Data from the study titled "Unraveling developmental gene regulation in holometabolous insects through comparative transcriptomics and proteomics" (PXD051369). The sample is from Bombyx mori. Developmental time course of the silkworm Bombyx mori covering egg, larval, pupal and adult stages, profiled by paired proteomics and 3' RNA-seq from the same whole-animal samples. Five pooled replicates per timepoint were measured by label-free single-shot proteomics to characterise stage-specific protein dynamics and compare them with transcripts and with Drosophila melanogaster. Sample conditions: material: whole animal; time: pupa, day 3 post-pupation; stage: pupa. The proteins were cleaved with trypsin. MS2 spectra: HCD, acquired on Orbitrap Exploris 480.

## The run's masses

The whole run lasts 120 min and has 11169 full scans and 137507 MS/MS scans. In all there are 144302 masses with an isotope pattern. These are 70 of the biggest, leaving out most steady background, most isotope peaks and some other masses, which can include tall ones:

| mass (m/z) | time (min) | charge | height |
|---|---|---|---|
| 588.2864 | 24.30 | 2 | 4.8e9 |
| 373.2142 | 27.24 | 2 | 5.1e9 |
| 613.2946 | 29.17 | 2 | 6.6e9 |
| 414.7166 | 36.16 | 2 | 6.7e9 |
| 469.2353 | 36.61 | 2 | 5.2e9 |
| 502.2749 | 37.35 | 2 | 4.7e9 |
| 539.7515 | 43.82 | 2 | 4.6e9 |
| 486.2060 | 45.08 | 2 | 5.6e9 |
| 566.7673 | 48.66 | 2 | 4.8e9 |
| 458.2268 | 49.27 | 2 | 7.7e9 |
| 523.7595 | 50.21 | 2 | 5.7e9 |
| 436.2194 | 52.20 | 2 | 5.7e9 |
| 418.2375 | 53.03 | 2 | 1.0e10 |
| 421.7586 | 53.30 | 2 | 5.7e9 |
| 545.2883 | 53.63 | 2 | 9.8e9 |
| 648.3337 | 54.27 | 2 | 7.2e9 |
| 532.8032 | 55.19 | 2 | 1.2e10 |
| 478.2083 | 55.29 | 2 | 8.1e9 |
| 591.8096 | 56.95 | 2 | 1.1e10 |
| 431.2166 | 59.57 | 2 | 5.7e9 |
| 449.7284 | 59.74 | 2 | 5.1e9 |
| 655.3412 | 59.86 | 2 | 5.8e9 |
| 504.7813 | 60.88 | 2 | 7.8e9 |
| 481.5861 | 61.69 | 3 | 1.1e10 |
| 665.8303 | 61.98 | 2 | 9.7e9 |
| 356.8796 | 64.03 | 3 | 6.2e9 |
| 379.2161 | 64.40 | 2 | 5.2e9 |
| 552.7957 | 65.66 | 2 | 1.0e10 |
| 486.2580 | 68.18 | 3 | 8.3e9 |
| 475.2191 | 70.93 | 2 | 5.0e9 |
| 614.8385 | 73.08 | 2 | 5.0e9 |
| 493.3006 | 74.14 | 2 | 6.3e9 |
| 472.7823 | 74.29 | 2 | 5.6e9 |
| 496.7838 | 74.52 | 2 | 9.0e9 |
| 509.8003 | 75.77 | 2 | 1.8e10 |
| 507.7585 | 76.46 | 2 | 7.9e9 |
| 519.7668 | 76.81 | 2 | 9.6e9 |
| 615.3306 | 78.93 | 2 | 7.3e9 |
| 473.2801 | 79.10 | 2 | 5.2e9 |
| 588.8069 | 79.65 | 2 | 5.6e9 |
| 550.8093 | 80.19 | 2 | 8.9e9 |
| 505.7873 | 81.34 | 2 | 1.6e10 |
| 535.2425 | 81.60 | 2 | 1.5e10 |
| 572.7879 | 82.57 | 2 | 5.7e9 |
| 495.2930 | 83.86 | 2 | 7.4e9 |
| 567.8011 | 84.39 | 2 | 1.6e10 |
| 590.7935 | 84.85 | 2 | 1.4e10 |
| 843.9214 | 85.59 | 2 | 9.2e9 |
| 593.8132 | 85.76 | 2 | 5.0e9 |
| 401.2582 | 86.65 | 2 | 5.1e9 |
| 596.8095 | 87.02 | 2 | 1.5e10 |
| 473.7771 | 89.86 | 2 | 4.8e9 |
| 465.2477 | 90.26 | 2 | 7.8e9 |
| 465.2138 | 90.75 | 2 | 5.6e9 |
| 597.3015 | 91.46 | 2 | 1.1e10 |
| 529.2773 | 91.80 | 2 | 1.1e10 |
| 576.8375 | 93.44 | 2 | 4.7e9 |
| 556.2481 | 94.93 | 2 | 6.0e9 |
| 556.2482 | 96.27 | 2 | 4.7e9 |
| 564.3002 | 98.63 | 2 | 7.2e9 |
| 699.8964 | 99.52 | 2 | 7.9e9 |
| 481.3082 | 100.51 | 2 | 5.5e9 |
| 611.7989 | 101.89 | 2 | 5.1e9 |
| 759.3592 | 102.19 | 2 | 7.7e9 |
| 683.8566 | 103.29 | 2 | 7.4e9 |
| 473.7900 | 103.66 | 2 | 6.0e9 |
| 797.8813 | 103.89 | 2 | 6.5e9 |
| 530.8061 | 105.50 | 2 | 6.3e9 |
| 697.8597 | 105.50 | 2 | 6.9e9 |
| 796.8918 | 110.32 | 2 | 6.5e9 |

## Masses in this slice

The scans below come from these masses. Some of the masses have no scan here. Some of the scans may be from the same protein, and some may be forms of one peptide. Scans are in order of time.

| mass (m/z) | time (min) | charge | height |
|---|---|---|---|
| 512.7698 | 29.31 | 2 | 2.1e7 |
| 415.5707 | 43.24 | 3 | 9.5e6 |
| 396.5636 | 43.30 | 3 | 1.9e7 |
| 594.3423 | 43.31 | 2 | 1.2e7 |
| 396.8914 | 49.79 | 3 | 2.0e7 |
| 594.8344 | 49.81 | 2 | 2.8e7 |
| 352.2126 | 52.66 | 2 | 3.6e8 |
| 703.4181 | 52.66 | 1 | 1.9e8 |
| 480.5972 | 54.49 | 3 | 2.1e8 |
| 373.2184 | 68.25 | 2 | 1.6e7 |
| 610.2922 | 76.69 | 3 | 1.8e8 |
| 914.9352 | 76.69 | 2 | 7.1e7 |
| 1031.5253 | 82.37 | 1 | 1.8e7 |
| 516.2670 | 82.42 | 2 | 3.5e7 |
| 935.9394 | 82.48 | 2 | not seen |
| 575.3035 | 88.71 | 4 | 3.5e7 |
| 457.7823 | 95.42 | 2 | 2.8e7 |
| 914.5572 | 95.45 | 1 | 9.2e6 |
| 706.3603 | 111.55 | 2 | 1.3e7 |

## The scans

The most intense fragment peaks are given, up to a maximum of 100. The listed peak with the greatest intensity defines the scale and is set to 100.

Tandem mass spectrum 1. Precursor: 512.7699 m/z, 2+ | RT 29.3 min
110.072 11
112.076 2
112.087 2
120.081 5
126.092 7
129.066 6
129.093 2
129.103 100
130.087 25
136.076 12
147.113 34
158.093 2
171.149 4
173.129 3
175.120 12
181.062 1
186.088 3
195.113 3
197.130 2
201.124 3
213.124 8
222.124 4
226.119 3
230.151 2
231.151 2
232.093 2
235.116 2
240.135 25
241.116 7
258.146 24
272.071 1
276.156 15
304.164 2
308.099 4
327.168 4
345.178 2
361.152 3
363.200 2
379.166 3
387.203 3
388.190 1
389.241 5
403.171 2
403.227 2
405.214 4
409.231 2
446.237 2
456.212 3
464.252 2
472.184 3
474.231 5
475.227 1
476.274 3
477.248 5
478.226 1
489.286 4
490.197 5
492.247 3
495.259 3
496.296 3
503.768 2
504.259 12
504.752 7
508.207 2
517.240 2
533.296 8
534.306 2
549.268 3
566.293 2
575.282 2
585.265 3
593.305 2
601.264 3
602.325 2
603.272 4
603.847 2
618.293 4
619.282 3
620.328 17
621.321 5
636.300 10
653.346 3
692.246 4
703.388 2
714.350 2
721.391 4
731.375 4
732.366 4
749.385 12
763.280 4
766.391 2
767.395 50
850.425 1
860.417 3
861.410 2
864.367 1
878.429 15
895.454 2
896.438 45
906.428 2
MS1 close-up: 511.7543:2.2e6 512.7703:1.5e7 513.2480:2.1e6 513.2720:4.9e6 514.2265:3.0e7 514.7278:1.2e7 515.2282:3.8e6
Interpretation: KEFSGSIEK (99%)
Source protein: Annexin (692381, Q9NL61)
What each peak is: y1-18 129.103, y7 767.395, y8 896.438, y1 147.113, b2-18 240.135, y1-17 130.087, b2 258.146, y6 620.328, y2 276.156, b8 878.429, parent-17^2+ 504.259, b7 749.385, b6 636.300, y5 533.296, b2-17 241.116, b4-18 474.231, y3 389.241, F immonium 120.081, b7-18 731.375, b6-18 618.293, a7 721.391, b3 405.214, internal SI-28 173.129, b3-18 387.203, y4 476.274, b5 549.268, b4 492.247, b8-18 860.417, internal SI 201.124, internal SGSI 345.178, a2 230.151, a4 464.252, parent-18^2+ 503.768, b8-17 861.410, internal SGS 232.093, b3-17 388.190

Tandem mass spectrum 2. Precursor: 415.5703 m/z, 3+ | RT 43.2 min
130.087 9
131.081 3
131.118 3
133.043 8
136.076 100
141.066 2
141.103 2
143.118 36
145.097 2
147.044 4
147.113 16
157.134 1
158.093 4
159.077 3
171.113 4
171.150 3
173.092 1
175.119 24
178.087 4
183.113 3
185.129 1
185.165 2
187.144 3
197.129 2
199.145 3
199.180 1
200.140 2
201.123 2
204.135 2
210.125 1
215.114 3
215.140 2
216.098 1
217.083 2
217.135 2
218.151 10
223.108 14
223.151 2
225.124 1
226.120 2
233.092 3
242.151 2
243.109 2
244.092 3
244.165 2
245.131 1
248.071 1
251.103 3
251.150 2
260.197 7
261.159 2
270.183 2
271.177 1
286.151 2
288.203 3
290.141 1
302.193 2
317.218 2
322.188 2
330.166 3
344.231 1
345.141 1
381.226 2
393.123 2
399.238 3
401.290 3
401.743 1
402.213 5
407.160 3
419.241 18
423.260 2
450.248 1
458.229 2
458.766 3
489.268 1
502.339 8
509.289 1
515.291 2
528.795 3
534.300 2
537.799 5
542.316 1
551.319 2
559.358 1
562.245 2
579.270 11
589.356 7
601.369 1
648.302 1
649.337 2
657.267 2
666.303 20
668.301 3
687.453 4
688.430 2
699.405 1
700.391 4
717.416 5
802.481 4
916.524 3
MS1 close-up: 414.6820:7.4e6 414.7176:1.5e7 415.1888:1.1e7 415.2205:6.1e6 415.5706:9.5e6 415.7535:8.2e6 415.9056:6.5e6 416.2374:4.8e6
Interpretation: GIGTNDK(+57.02)TLIR (75%)
Source protein: Annexin (692381, Q9NL61), if the peptide is right
What each peak is: a2 143.118, y1 175.119, y4 502.339, y9^2+ 537.799, y1-17 158.093, y6 802.481, y5 687.453, b2 171.113, y7 916.524, y2 288.203, y7^2+ 458.766, y3 401.290, y9-18^2+ 528.795, a3 200.140, y6^2+ 401.743, y8^2+ 509.289, y5^2+ 344.231, b3-18 210.125, y2-17 271.177, y7-17^2+ 450.248

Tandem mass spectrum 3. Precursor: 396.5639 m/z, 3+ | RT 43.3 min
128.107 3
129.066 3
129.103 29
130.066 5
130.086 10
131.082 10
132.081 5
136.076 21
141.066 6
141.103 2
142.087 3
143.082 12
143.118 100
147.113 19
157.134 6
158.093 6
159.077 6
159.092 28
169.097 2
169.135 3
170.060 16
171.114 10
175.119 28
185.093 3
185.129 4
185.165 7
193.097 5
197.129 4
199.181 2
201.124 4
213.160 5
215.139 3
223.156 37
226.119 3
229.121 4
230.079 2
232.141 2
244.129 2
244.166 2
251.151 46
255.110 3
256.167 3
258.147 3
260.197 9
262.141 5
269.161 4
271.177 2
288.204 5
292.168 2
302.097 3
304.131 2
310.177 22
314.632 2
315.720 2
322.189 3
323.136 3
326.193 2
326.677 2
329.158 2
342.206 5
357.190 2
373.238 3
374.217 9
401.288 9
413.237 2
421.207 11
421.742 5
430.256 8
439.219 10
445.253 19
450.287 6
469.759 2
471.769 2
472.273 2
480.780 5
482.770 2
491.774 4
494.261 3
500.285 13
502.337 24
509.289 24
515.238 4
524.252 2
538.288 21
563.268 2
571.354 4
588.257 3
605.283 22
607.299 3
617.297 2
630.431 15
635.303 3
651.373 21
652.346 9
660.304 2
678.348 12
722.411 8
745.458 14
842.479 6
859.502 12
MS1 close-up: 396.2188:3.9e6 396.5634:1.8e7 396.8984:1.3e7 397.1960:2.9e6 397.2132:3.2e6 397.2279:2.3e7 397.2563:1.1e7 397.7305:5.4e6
Interpretation: GIGTNDKTLIR (99%)
Source protein: Annexin (692381, Q9NL61)
What each peak is: a2 143.118, y1 175.119, y4 502.337, y9^2+ 509.289, y5 630.431, y6 745.458, y9-18^2+ 500.285, y7 859.502, b2 171.114, y3 401.288, y7^2+ 430.256, y7-17 842.479, y1-17 158.093, y2 288.204, y8^2+ 480.780, y7-17^2+ 421.742, y6^2+ 373.238, y5^2+ 315.720, y2-17 271.177, y8-18^2+ 471.769
Apparently also in the isolation window: AALVEYK, charge 2, m/z 397.23; its peaks: b2 143.082, y1 147.113, b3 256.167, y2 310.177, y3 439.219, y4 538.288, y5 651.373, y6 722.411

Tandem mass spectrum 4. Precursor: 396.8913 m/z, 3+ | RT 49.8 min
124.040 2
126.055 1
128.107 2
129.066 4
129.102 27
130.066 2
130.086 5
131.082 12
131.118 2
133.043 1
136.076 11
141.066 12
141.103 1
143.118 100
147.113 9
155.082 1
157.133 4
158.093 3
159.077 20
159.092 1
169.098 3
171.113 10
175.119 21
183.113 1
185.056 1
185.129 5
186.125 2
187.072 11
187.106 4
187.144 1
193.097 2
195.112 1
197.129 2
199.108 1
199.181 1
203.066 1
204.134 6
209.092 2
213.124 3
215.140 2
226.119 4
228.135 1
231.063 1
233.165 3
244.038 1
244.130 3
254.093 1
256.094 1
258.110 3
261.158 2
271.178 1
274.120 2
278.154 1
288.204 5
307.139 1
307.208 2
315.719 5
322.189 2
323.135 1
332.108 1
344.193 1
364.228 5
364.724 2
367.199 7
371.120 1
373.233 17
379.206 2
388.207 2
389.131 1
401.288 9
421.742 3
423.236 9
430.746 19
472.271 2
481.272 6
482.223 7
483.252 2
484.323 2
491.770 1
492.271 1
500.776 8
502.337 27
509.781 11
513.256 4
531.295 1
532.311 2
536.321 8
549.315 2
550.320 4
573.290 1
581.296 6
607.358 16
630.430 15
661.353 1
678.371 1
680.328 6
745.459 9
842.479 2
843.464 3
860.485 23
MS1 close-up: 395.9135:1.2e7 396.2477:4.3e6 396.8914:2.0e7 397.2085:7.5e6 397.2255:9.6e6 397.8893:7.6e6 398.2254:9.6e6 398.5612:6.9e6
Compared with scan 3, the neutral mass is about 0.98 Da heavier. Shared peaks include scan 3's y1, y2, y3, y4, y5, y5^2+, y6 and y6^2+. Shifted by that mass, divided by the ion's charge: that scan's y7 to 860.485, y7^2+ to 430.746, y8^2+ to 481.272, y9^2+ to 509.781.
Interpretation: GIGTN(+0.98)DKTLIR (99%)
Source protein: Annexin (692381, Q9NL61)
What each peak is: a2 143.118, y4 502.337, y7 860.485, y1 175.119, internal GT 159.077, y7^2+ 430.746, y6^2+ 373.233, y5 630.430, internal GT-18 141.066, internal GT-28 131.082, y9^2+ 509.781, b2 171.113, y3 401.288, y6 745.459, y9-18^2+ 500.776, y8^2+ 481.272, y2 288.204, y5^2+ 315.719, y6-18^2+ 364.228, y1-17 158.093, y7-17 843.464, internal DK 244.130, y7-18^2+ 421.742, y7-18 842.479, y5-17^2+ 307.208, internal TL 215.140, y4-18 484.323, internal TL-18 197.129, internal N(+0.98)D 231.063, internal N(+0.98)D-28 203.066, y2-17 271.178, b3 228.135, internal TN(+0.98)D 332.108, internal TL-28 187.144, internal GTN(+0.98)D 389.131

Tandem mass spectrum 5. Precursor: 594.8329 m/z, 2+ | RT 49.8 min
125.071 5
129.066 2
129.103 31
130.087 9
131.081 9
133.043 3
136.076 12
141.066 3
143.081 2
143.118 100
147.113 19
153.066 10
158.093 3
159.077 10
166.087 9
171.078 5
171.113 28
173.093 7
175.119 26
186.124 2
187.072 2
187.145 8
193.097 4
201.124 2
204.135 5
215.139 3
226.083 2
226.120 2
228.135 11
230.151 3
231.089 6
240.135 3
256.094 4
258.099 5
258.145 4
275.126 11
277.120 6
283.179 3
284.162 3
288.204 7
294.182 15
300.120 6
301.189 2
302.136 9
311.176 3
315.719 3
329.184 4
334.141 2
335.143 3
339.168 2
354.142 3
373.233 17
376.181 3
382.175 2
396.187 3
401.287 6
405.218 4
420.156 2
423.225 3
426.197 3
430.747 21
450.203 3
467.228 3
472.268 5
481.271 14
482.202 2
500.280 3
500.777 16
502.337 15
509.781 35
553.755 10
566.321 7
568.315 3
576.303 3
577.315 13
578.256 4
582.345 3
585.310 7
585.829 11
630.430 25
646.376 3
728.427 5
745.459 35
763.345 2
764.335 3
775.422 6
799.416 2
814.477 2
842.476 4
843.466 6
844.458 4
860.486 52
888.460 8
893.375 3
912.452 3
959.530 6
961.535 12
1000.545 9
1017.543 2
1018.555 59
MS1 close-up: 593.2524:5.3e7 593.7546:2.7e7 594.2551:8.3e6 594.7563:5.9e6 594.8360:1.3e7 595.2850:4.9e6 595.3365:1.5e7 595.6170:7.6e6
Same neutral mass as scan 4, in a different charge state and at about the same time. The peaks in common include scan 4's y5, y5^2+, y6, y6^2+, y7, y7^2+, y8^2+ and y9^2+.
Interpretation: GIGTN(+0.98)DKTLIR (99%)
Source protein: Annexin (692381, Q9NL61)
What each peak is: a2 143.118, y9 1018.555, y7 860.486, y9^2+ 509.781, y6 745.459, b2 171.113, y1 175.119, y5 630.430, y7^2+ 430.747, y6^2+ 373.233, y9-18^2+ 500.777, y4 502.337, y8^2+ 481.271, y8 961.535, b3 228.135, parent-18^2+ 585.829, internal GT 159.077, internal GT-28 131.081, y9-18 1000.545, internal TL-28 187.145, y10^2+ 566.321, y2 288.204, y7-17 843.466, y3 401.287, y6-17 728.427, y8-18^2+ 472.268, y7-18 842.476, b4 329.184, internal KT 230.151, y1-17 158.093, internal GT-18 141.066, y5^2+ 315.719, internal TL 215.139, b5-18 426.197, b4-18 311.176, a4 301.189

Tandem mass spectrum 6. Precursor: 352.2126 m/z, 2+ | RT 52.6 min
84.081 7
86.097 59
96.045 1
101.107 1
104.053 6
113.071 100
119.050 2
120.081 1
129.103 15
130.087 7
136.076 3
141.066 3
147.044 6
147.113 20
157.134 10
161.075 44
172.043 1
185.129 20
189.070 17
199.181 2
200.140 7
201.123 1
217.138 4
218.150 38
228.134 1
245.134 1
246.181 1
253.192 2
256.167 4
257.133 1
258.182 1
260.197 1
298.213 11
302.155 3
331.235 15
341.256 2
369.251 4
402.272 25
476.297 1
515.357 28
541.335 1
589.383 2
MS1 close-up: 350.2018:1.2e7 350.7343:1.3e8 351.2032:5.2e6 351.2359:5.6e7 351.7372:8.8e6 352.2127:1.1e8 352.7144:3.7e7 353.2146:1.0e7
Interpretation: GMLAIAK (99%)
Source protein: Annexin (692381, Q9NL61)
What each peak is: L/I immonium 86.097, a2 161.075, y2 218.150, y5 515.357, y4 402.272, y1 147.113, internal LA 185.129, b2 189.070, y1-18 129.103, y3 331.235, internal LAI 298.213, internal LA-28 157.134, y1-17 130.087, K-17 immonium 84.081, y2-18 200.140, M immonium 104.053, internal ML-28 217.138, internal LAIA 369.251, internal AIA 256.167, b3 302.155, y2-17 201.123, internal ML 245.134, y5^2+ 258.182, K immonium 101.107

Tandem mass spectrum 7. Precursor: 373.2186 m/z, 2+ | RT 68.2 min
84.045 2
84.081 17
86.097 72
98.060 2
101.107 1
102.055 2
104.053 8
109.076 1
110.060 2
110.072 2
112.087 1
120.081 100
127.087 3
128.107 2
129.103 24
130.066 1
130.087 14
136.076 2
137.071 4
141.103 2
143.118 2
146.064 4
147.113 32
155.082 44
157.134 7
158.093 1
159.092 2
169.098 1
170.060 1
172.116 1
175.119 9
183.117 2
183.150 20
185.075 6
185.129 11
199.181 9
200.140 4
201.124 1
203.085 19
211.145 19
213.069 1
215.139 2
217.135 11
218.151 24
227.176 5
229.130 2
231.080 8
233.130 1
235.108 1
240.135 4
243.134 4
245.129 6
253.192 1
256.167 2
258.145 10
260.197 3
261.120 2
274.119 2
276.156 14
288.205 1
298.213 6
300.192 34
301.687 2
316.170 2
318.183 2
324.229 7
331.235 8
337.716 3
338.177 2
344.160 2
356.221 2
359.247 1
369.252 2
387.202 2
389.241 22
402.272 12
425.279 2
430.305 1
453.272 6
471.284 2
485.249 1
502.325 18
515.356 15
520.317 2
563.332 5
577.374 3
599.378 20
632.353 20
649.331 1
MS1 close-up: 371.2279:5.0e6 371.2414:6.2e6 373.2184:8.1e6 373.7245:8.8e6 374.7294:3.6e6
Compared with scan 6, this peptide measures about 42.01 Da heavier. Shared peaks include scan 6's y1, y2, y3, y4 and y5. Shifted by that mass: scan 6's b2 to 231.080.
Interpretation: (+42.01)-GMLAIAK (85%)
Source protein: Annexin (692381, Q9NL61)
What each peak is: L/I immonium 86.097, y1 147.113, y1-18 129.103, y2 218.151, a2 203.085, K-17 immonium 84.081, y5 515.356, y1-17 130.087, y4 402.272, y3 331.235, b2 231.080, M immonium 104.053, internal LAI 298.213, y2-18 200.140, a3 316.170, internal AIA 256.167, internal LAIA 369.252, b2-18 213.069, K immonium 101.107, y2-17 201.124

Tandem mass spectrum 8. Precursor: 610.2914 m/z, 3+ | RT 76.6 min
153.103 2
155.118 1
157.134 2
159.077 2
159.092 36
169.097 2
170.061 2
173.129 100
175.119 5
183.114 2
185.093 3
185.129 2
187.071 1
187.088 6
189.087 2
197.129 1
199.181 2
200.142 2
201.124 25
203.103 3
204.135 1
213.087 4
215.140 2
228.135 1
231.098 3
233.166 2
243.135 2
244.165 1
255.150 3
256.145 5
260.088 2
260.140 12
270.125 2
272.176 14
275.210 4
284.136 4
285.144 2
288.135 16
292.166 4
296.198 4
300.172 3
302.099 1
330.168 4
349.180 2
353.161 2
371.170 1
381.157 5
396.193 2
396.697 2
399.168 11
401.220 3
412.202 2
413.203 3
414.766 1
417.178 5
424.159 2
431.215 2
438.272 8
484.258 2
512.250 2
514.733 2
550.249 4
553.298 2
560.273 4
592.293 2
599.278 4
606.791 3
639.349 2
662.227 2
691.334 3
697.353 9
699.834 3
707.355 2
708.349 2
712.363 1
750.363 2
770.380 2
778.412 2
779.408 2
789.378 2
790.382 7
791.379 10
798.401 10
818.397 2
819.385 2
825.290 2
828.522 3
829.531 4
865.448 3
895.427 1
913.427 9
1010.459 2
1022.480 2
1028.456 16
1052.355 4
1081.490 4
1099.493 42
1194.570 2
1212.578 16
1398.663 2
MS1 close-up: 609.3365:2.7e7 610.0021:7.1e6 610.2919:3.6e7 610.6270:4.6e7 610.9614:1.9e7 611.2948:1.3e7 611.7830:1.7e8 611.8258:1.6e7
Interpretation: SLETWIADDTSGDYKK (99%)
Source protein: Annexin (692381, Q9NL61)
What each peak is: a2 173.129, y10 1099.493, W immonium 159.092, b2 201.124, y9 1028.456, y11 1212.578, internal TW 288.135, internal WI-28 272.176, internal TW-28 260.140, internal ETW-18 399.168, y7 798.401, y8 913.427, y6 697.353, y3 438.272, internal ETW 417.178, internal ET-18 213.087, y2 275.210, y10-18 1081.490, y10^2+ 550.249, b5-18 599.278, internal YK 292.166, b3 330.168, internal WI 300.172, b4-18 413.203, internal TWI 401.220, y11^2+ 606.791, y12^2+ 699.834, internal ET 231.098, internal ET-28 203.103, internal LE-28 215.140, y12 1398.663, internal IA 185.129, y9^2+ 514.733, b4 431.215, internal IA-28 157.134, internal TS 189.087, internal AD-28 159.077, y13^2+ 750.363, b2-18 183.114, y11-18 1194.570, internal TW-18 270.125, y4 553.298, y6^2+ 349.180, internal LE 243.135, internal SGD 260.088, internal AD 187.071, internal ADD 302.099, y8-18 895.427, b6-18 712.363

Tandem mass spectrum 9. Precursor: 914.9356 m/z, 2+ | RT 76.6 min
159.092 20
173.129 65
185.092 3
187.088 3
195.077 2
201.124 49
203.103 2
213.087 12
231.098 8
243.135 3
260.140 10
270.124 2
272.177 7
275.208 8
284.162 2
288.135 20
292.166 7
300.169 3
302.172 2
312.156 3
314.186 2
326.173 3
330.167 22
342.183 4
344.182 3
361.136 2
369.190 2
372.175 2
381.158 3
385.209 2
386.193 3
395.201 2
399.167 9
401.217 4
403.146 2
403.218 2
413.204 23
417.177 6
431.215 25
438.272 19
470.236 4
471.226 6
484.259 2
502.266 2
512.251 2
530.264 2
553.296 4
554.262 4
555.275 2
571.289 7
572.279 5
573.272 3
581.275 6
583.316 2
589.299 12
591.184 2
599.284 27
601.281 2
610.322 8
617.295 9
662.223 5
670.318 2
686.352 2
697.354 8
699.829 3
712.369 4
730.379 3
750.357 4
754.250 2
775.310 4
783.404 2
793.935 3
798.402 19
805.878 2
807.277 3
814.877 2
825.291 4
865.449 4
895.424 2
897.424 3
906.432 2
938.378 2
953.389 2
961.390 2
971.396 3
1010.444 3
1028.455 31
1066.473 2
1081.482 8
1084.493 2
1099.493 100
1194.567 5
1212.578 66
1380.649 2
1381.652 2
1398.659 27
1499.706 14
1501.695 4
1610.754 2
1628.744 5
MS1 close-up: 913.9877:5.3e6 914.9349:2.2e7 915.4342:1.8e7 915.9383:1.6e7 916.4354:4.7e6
Same neutral mass as scan 8, in a different charge state and at about the same time. Recurring here: that scan's y6, y7, y9, y10, y11, y12, y12^2+ and y13^2+.
Interpretation: SLETWIADDTSGDYKK (99%)
Source protein: Annexin (692381, Q9NL61)
What each peak is: y10 1099.493, y11 1212.578, a2 173.129, b2 201.124, y9 1028.455, b5-18 599.284, y12 1398.659, b4 431.215, b4-18 413.204, b3 330.167, W immonium 159.092, internal TW 288.135, y7 798.402, y3 438.272, y13 1499.706, internal ET-18 213.087, a5 589.299, internal TW-28 260.140, b5 617.295, internal ETW-18 399.167, y6 697.354, internal ET 231.098, y5 610.322, y10-18 1081.482, y2 275.208, internal WI-28 272.177, internal YK 292.166, internal ETW 417.177, y14 1628.744, y11-18 1194.567, b6-18 712.369, internal TWI 401.217, y4 553.296, y13^2+ 750.357, y9-18 1010.444, internal WI 300.169, internal LET 344.182, internal LE 243.135, b3-18 312.156, b6 730.379, internal LET-18 326.173, y12^2+ 699.829, y14^2+ 814.877, internal ET-28 203.103, internal LETW 530.264, internal TW-18 270.124, y12-18 isotope 1381.652, y12-18 1380.649, y8-18 895.424, a4 403.218, y14-18^2+ 805.878, b7-18 783.404, internal DTSG 361.136, a3 302.172, internal ADDT 403.146

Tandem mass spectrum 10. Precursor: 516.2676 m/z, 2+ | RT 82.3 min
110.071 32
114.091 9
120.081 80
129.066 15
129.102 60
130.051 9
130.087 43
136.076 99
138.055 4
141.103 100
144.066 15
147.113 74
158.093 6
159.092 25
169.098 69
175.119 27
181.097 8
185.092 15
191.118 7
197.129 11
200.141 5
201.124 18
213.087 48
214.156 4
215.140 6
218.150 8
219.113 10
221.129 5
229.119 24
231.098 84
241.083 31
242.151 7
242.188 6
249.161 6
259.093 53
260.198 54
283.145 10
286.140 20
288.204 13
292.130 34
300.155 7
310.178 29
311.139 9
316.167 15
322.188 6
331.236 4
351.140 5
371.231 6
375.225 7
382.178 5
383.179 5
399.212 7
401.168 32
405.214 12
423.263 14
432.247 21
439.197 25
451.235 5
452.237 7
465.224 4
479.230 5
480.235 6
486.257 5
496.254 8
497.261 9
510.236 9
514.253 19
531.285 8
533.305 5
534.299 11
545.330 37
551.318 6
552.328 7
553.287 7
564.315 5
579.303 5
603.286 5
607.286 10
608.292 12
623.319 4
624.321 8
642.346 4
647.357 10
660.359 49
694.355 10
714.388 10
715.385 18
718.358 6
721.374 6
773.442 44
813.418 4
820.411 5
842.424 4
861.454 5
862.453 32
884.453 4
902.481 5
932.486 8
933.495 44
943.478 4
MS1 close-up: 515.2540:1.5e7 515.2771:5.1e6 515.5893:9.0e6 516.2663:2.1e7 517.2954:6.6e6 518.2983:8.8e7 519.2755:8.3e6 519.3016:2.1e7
Interpretation: (+42.01)-SEIDLGDIK (85%)
Source protein: Annexin (692381, Q9NL61)
What each peak is: a2 231.098, y1 147.113, y1-18 129.102, y2 260.198, b2 259.093, y6 660.359, y7 773.442, y1-17 130.087, y5 545.330, internal DLGD 401.168, b2-18 241.083, y4 432.247, internal DLG 286.140, b1 130.051, y3 375.225, y2-18 242.188, y8 902.481, y6-18 642.346

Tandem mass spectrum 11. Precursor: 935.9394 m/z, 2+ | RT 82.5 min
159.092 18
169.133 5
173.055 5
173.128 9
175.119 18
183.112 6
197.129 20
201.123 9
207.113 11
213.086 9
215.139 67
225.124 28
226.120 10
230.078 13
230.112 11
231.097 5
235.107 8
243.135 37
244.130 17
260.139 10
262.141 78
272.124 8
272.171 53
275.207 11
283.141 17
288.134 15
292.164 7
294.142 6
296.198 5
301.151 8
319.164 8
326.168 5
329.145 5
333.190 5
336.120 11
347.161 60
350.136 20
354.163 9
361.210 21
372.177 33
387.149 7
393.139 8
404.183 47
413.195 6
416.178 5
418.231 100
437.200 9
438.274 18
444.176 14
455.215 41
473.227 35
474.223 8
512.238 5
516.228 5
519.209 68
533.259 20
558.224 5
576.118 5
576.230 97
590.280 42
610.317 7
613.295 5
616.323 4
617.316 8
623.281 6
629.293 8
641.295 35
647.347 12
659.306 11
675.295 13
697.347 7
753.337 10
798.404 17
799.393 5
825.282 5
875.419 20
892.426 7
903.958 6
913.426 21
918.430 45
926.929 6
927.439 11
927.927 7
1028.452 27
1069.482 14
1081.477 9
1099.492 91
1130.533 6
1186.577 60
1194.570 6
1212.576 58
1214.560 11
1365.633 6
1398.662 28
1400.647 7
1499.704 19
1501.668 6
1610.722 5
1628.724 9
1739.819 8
Against scan 9, the neutral mass is about 42.01 Da heavier. Shared peaks include scan 9's y6, y7, y9, y10, y11, y12, y13 and y14. Moved by the same mass: scan 9's b2 to 243.135, b3 to 372.177, b4 to 473.227, b5 to 659.306.
Interpretation: (+42.01)-SLETWIADDTSGDYKK (75%)
Source protein: Annexin (692381, Q9NL61), if the peptide is right
What each peak is: y10 1099.492, a2 215.139, y11 1212.576, b4-18 455.215, b2 243.135, b5-18 641.295, b4 473.227, b3 372.177, b2-18 225.124, y12 1398.662, y9 1028.452, y8 913.426, y13 1499.704, y3 438.274, W immonium 159.092, y7 798.404, b5 659.306, internal GDY 336.120, y2 275.207, parent-17^2+ 927.439, b3-18 354.163, y14 1628.724, y10-18 1081.477, y6 697.347, y5 610.317, parent-18^2+ 926.929, y11-18 1194.570, y14-18 1610.722

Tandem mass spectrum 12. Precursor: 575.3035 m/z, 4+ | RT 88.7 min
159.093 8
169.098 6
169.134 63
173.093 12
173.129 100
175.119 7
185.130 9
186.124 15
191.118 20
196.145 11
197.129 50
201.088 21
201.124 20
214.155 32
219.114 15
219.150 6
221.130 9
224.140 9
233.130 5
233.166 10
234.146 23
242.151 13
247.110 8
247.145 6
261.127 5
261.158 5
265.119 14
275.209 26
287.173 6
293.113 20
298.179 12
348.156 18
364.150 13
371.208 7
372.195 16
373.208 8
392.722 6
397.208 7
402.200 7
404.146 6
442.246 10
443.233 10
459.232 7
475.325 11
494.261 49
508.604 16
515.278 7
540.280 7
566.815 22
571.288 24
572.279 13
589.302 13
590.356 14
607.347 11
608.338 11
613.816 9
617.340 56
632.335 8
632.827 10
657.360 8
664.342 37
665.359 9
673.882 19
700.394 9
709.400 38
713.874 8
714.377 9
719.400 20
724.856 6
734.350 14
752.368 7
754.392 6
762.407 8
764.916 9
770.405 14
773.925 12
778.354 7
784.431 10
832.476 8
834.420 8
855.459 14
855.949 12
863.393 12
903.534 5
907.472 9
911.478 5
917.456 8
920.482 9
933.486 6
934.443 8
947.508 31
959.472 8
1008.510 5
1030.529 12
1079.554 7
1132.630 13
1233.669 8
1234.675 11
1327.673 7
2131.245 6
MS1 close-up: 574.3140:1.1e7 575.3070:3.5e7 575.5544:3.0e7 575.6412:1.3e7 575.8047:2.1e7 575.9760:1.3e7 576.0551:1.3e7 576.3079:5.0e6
Interpretation: QIFAEYEALTGKDIEDSIKK (99%)
Source protein: Annexin (692381, Q9NL61)
What each peak is: y11^2+ 617.340, y13^2+ 709.400, a2 214.155, y8 947.508, y2 275.209, b5-18 571.288, y10^2+ 566.815, y6 719.400, y12^2+ 673.882, internal FAE 348.156, b3-17 372.195, y5 590.356, b6-18 734.350, y15^2+ 855.459, b2 242.151, b5 589.302, y10 1132.630, internal AEY 364.150, b5-17 572.279, b7-18 863.393, y14^2+ 773.925, y4 475.325, y11 isotope 1234.675, y11-18^2+ 608.338, b4-18 442.246, b4-17 443.233, y12-17^2+ 665.359, y13-18^2+ 700.394, b2-18 224.140, y14-18^2+ 764.916, y7 832.476, b8-18 934.443, y11 1233.669, internal TGKD 402.200, b3-18 371.208, b6 752.368, internal TGK 287.173, b13-18^2+ 724.856

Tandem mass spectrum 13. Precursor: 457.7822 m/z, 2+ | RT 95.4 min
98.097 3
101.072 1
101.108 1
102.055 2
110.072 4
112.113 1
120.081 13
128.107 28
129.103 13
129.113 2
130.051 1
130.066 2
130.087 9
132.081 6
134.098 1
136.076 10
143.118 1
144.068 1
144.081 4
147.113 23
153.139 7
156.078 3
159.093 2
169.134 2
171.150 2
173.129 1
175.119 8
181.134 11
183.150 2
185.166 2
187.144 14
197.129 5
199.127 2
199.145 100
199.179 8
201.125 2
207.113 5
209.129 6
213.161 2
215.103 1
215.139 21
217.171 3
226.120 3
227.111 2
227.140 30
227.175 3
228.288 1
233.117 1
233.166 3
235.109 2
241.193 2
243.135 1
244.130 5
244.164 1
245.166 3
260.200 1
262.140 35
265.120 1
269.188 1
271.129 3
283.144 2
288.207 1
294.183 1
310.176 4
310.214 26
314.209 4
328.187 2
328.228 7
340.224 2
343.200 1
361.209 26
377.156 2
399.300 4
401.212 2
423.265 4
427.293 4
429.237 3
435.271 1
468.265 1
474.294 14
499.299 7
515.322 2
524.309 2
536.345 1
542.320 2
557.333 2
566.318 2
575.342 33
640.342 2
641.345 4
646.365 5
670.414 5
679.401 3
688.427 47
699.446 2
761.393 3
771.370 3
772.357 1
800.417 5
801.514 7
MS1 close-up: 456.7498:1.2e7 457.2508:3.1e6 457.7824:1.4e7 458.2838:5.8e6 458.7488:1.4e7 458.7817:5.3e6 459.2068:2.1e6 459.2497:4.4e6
Interpretation: (+42.01)-ALLTLVDK (85%)
Source protein: Annexin (692381, Q9NL61)
What each peak is: a2 199.145, y6 688.427, y2 262.140, y5 575.342, b2 227.140, y3 361.209, y1 147.113, internal LT 215.139, internal LT-28 187.144, y4 474.294, y1-18 129.103, y1-17 130.087, y7 801.514, b2-18 209.129, internal LT-18 197.129, y6-18 670.414, y2-18 244.130, internal TLV 314.209, internal LTLV 427.293, b4-18 423.265, internal LL 227.175, internal TLVD 429.237, internal LV-28 185.166, internal LV 213.161, b3 340.224, internal LVD 328.187, y5-18 557.333, y3-18 343.200, b5-18 536.345, K immonium 101.108, internal VD 215.103

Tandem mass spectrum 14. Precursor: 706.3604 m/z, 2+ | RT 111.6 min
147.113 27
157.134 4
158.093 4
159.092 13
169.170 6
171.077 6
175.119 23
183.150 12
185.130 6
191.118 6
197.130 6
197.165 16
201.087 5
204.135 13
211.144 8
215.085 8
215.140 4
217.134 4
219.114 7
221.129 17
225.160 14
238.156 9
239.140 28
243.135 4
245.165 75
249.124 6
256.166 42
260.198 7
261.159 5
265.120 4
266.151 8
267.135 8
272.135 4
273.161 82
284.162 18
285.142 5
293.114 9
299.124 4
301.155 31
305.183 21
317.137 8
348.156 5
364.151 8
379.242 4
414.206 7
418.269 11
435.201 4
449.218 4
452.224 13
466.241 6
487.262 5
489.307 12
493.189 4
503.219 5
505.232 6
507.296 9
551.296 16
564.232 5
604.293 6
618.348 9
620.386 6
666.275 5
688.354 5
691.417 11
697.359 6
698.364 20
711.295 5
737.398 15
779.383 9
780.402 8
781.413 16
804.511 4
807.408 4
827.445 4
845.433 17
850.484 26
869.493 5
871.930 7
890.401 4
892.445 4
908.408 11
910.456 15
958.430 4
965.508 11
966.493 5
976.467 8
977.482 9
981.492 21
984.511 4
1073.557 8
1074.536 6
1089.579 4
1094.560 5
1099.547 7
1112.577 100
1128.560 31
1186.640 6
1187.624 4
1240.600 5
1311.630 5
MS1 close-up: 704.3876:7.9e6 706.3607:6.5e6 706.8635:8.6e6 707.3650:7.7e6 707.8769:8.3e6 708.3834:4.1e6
Interpretation: (+42.01)-QIFAEYEALTGK (85%)
Source protein: Annexin (692381, Q9NL61)
What each peak is: a2 256.166, y10 1128.560, y1 147.113, y3 305.183, y9 981.492, b2 284.162, y7 781.413, y8 910.456, y2 204.135, y5 489.307, y4 418.269, y6 618.348, internal AEY 364.151, b2-18 266.151, b2-17 267.135, b3-17 414.206, b1 171.077, parent-18^2+ 697.359, internal FAE 348.156, y8-18 892.445

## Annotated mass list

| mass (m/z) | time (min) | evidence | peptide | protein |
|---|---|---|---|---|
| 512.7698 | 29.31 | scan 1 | KEFSGSIEK | Annexin (Q9NL61) |
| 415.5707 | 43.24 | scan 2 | GIGTNDK(+57.02)TLIR (uncertain) | Annexin (Q9NL61), if the peptide is right |
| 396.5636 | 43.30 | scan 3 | GIGTNDKTLIR | Annexin (Q9NL61) |
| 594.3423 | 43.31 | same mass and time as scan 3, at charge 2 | GIGTNDKTLIR | Annexin (Q9NL61) |
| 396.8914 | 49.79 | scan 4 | GIGTN(+0.98)DKTLIR | Annexin (Q9NL61) |
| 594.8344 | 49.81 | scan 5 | GIGTN(+0.98)DKTLIR | Annexin (Q9NL61) |
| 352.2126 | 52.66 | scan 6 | GMLAIAK | Annexin (Q9NL61) |
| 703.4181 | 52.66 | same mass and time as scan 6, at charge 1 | GMLAIAK | Annexin (Q9NL61) |
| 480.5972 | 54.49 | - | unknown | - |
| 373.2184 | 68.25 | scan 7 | (+42.01)-GMLAIAK | Annexin (Q9NL61) |
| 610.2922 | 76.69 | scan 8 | SLETWIADDTSGDYKK | Annexin (Q9NL61) |
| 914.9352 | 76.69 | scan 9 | SLETWIADDTSGDYKK | Annexin (Q9NL61) |
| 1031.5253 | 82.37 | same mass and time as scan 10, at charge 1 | (+42.01)-SEIDLGDIK | Annexin (Q9NL61) |
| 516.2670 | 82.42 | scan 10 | (+42.01)-SEIDLGDIK | Annexin (Q9NL61) |
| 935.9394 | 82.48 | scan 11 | (+42.01)-SLETWIADDTSGDYKK (uncertain) | Annexin (Q9NL61), if the peptide is right |
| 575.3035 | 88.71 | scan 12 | QIFAEYEALTGKDIEDSIKK | Annexin (Q9NL61) |
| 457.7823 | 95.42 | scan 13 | (+42.01)-ALLTLVDK | Annexin (Q9NL61) |
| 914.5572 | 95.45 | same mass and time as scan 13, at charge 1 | (+42.01)-ALLTLVDK | Annexin (Q9NL61) |
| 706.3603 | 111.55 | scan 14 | (+42.01)-QIFAEYEALTGK | Annexin (Q9NL61) |

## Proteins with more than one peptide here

- Scans 1, 3, 4, 5, 6, 7, 8, 9, 10, 12, 13 and 14: 8 peptides of Annexin (692381, Q9NL61). These scans cover residues 214-248, 267-277, 283-291 and 301-324 of its 324 residues. Scans 2 and 11 may belong here too.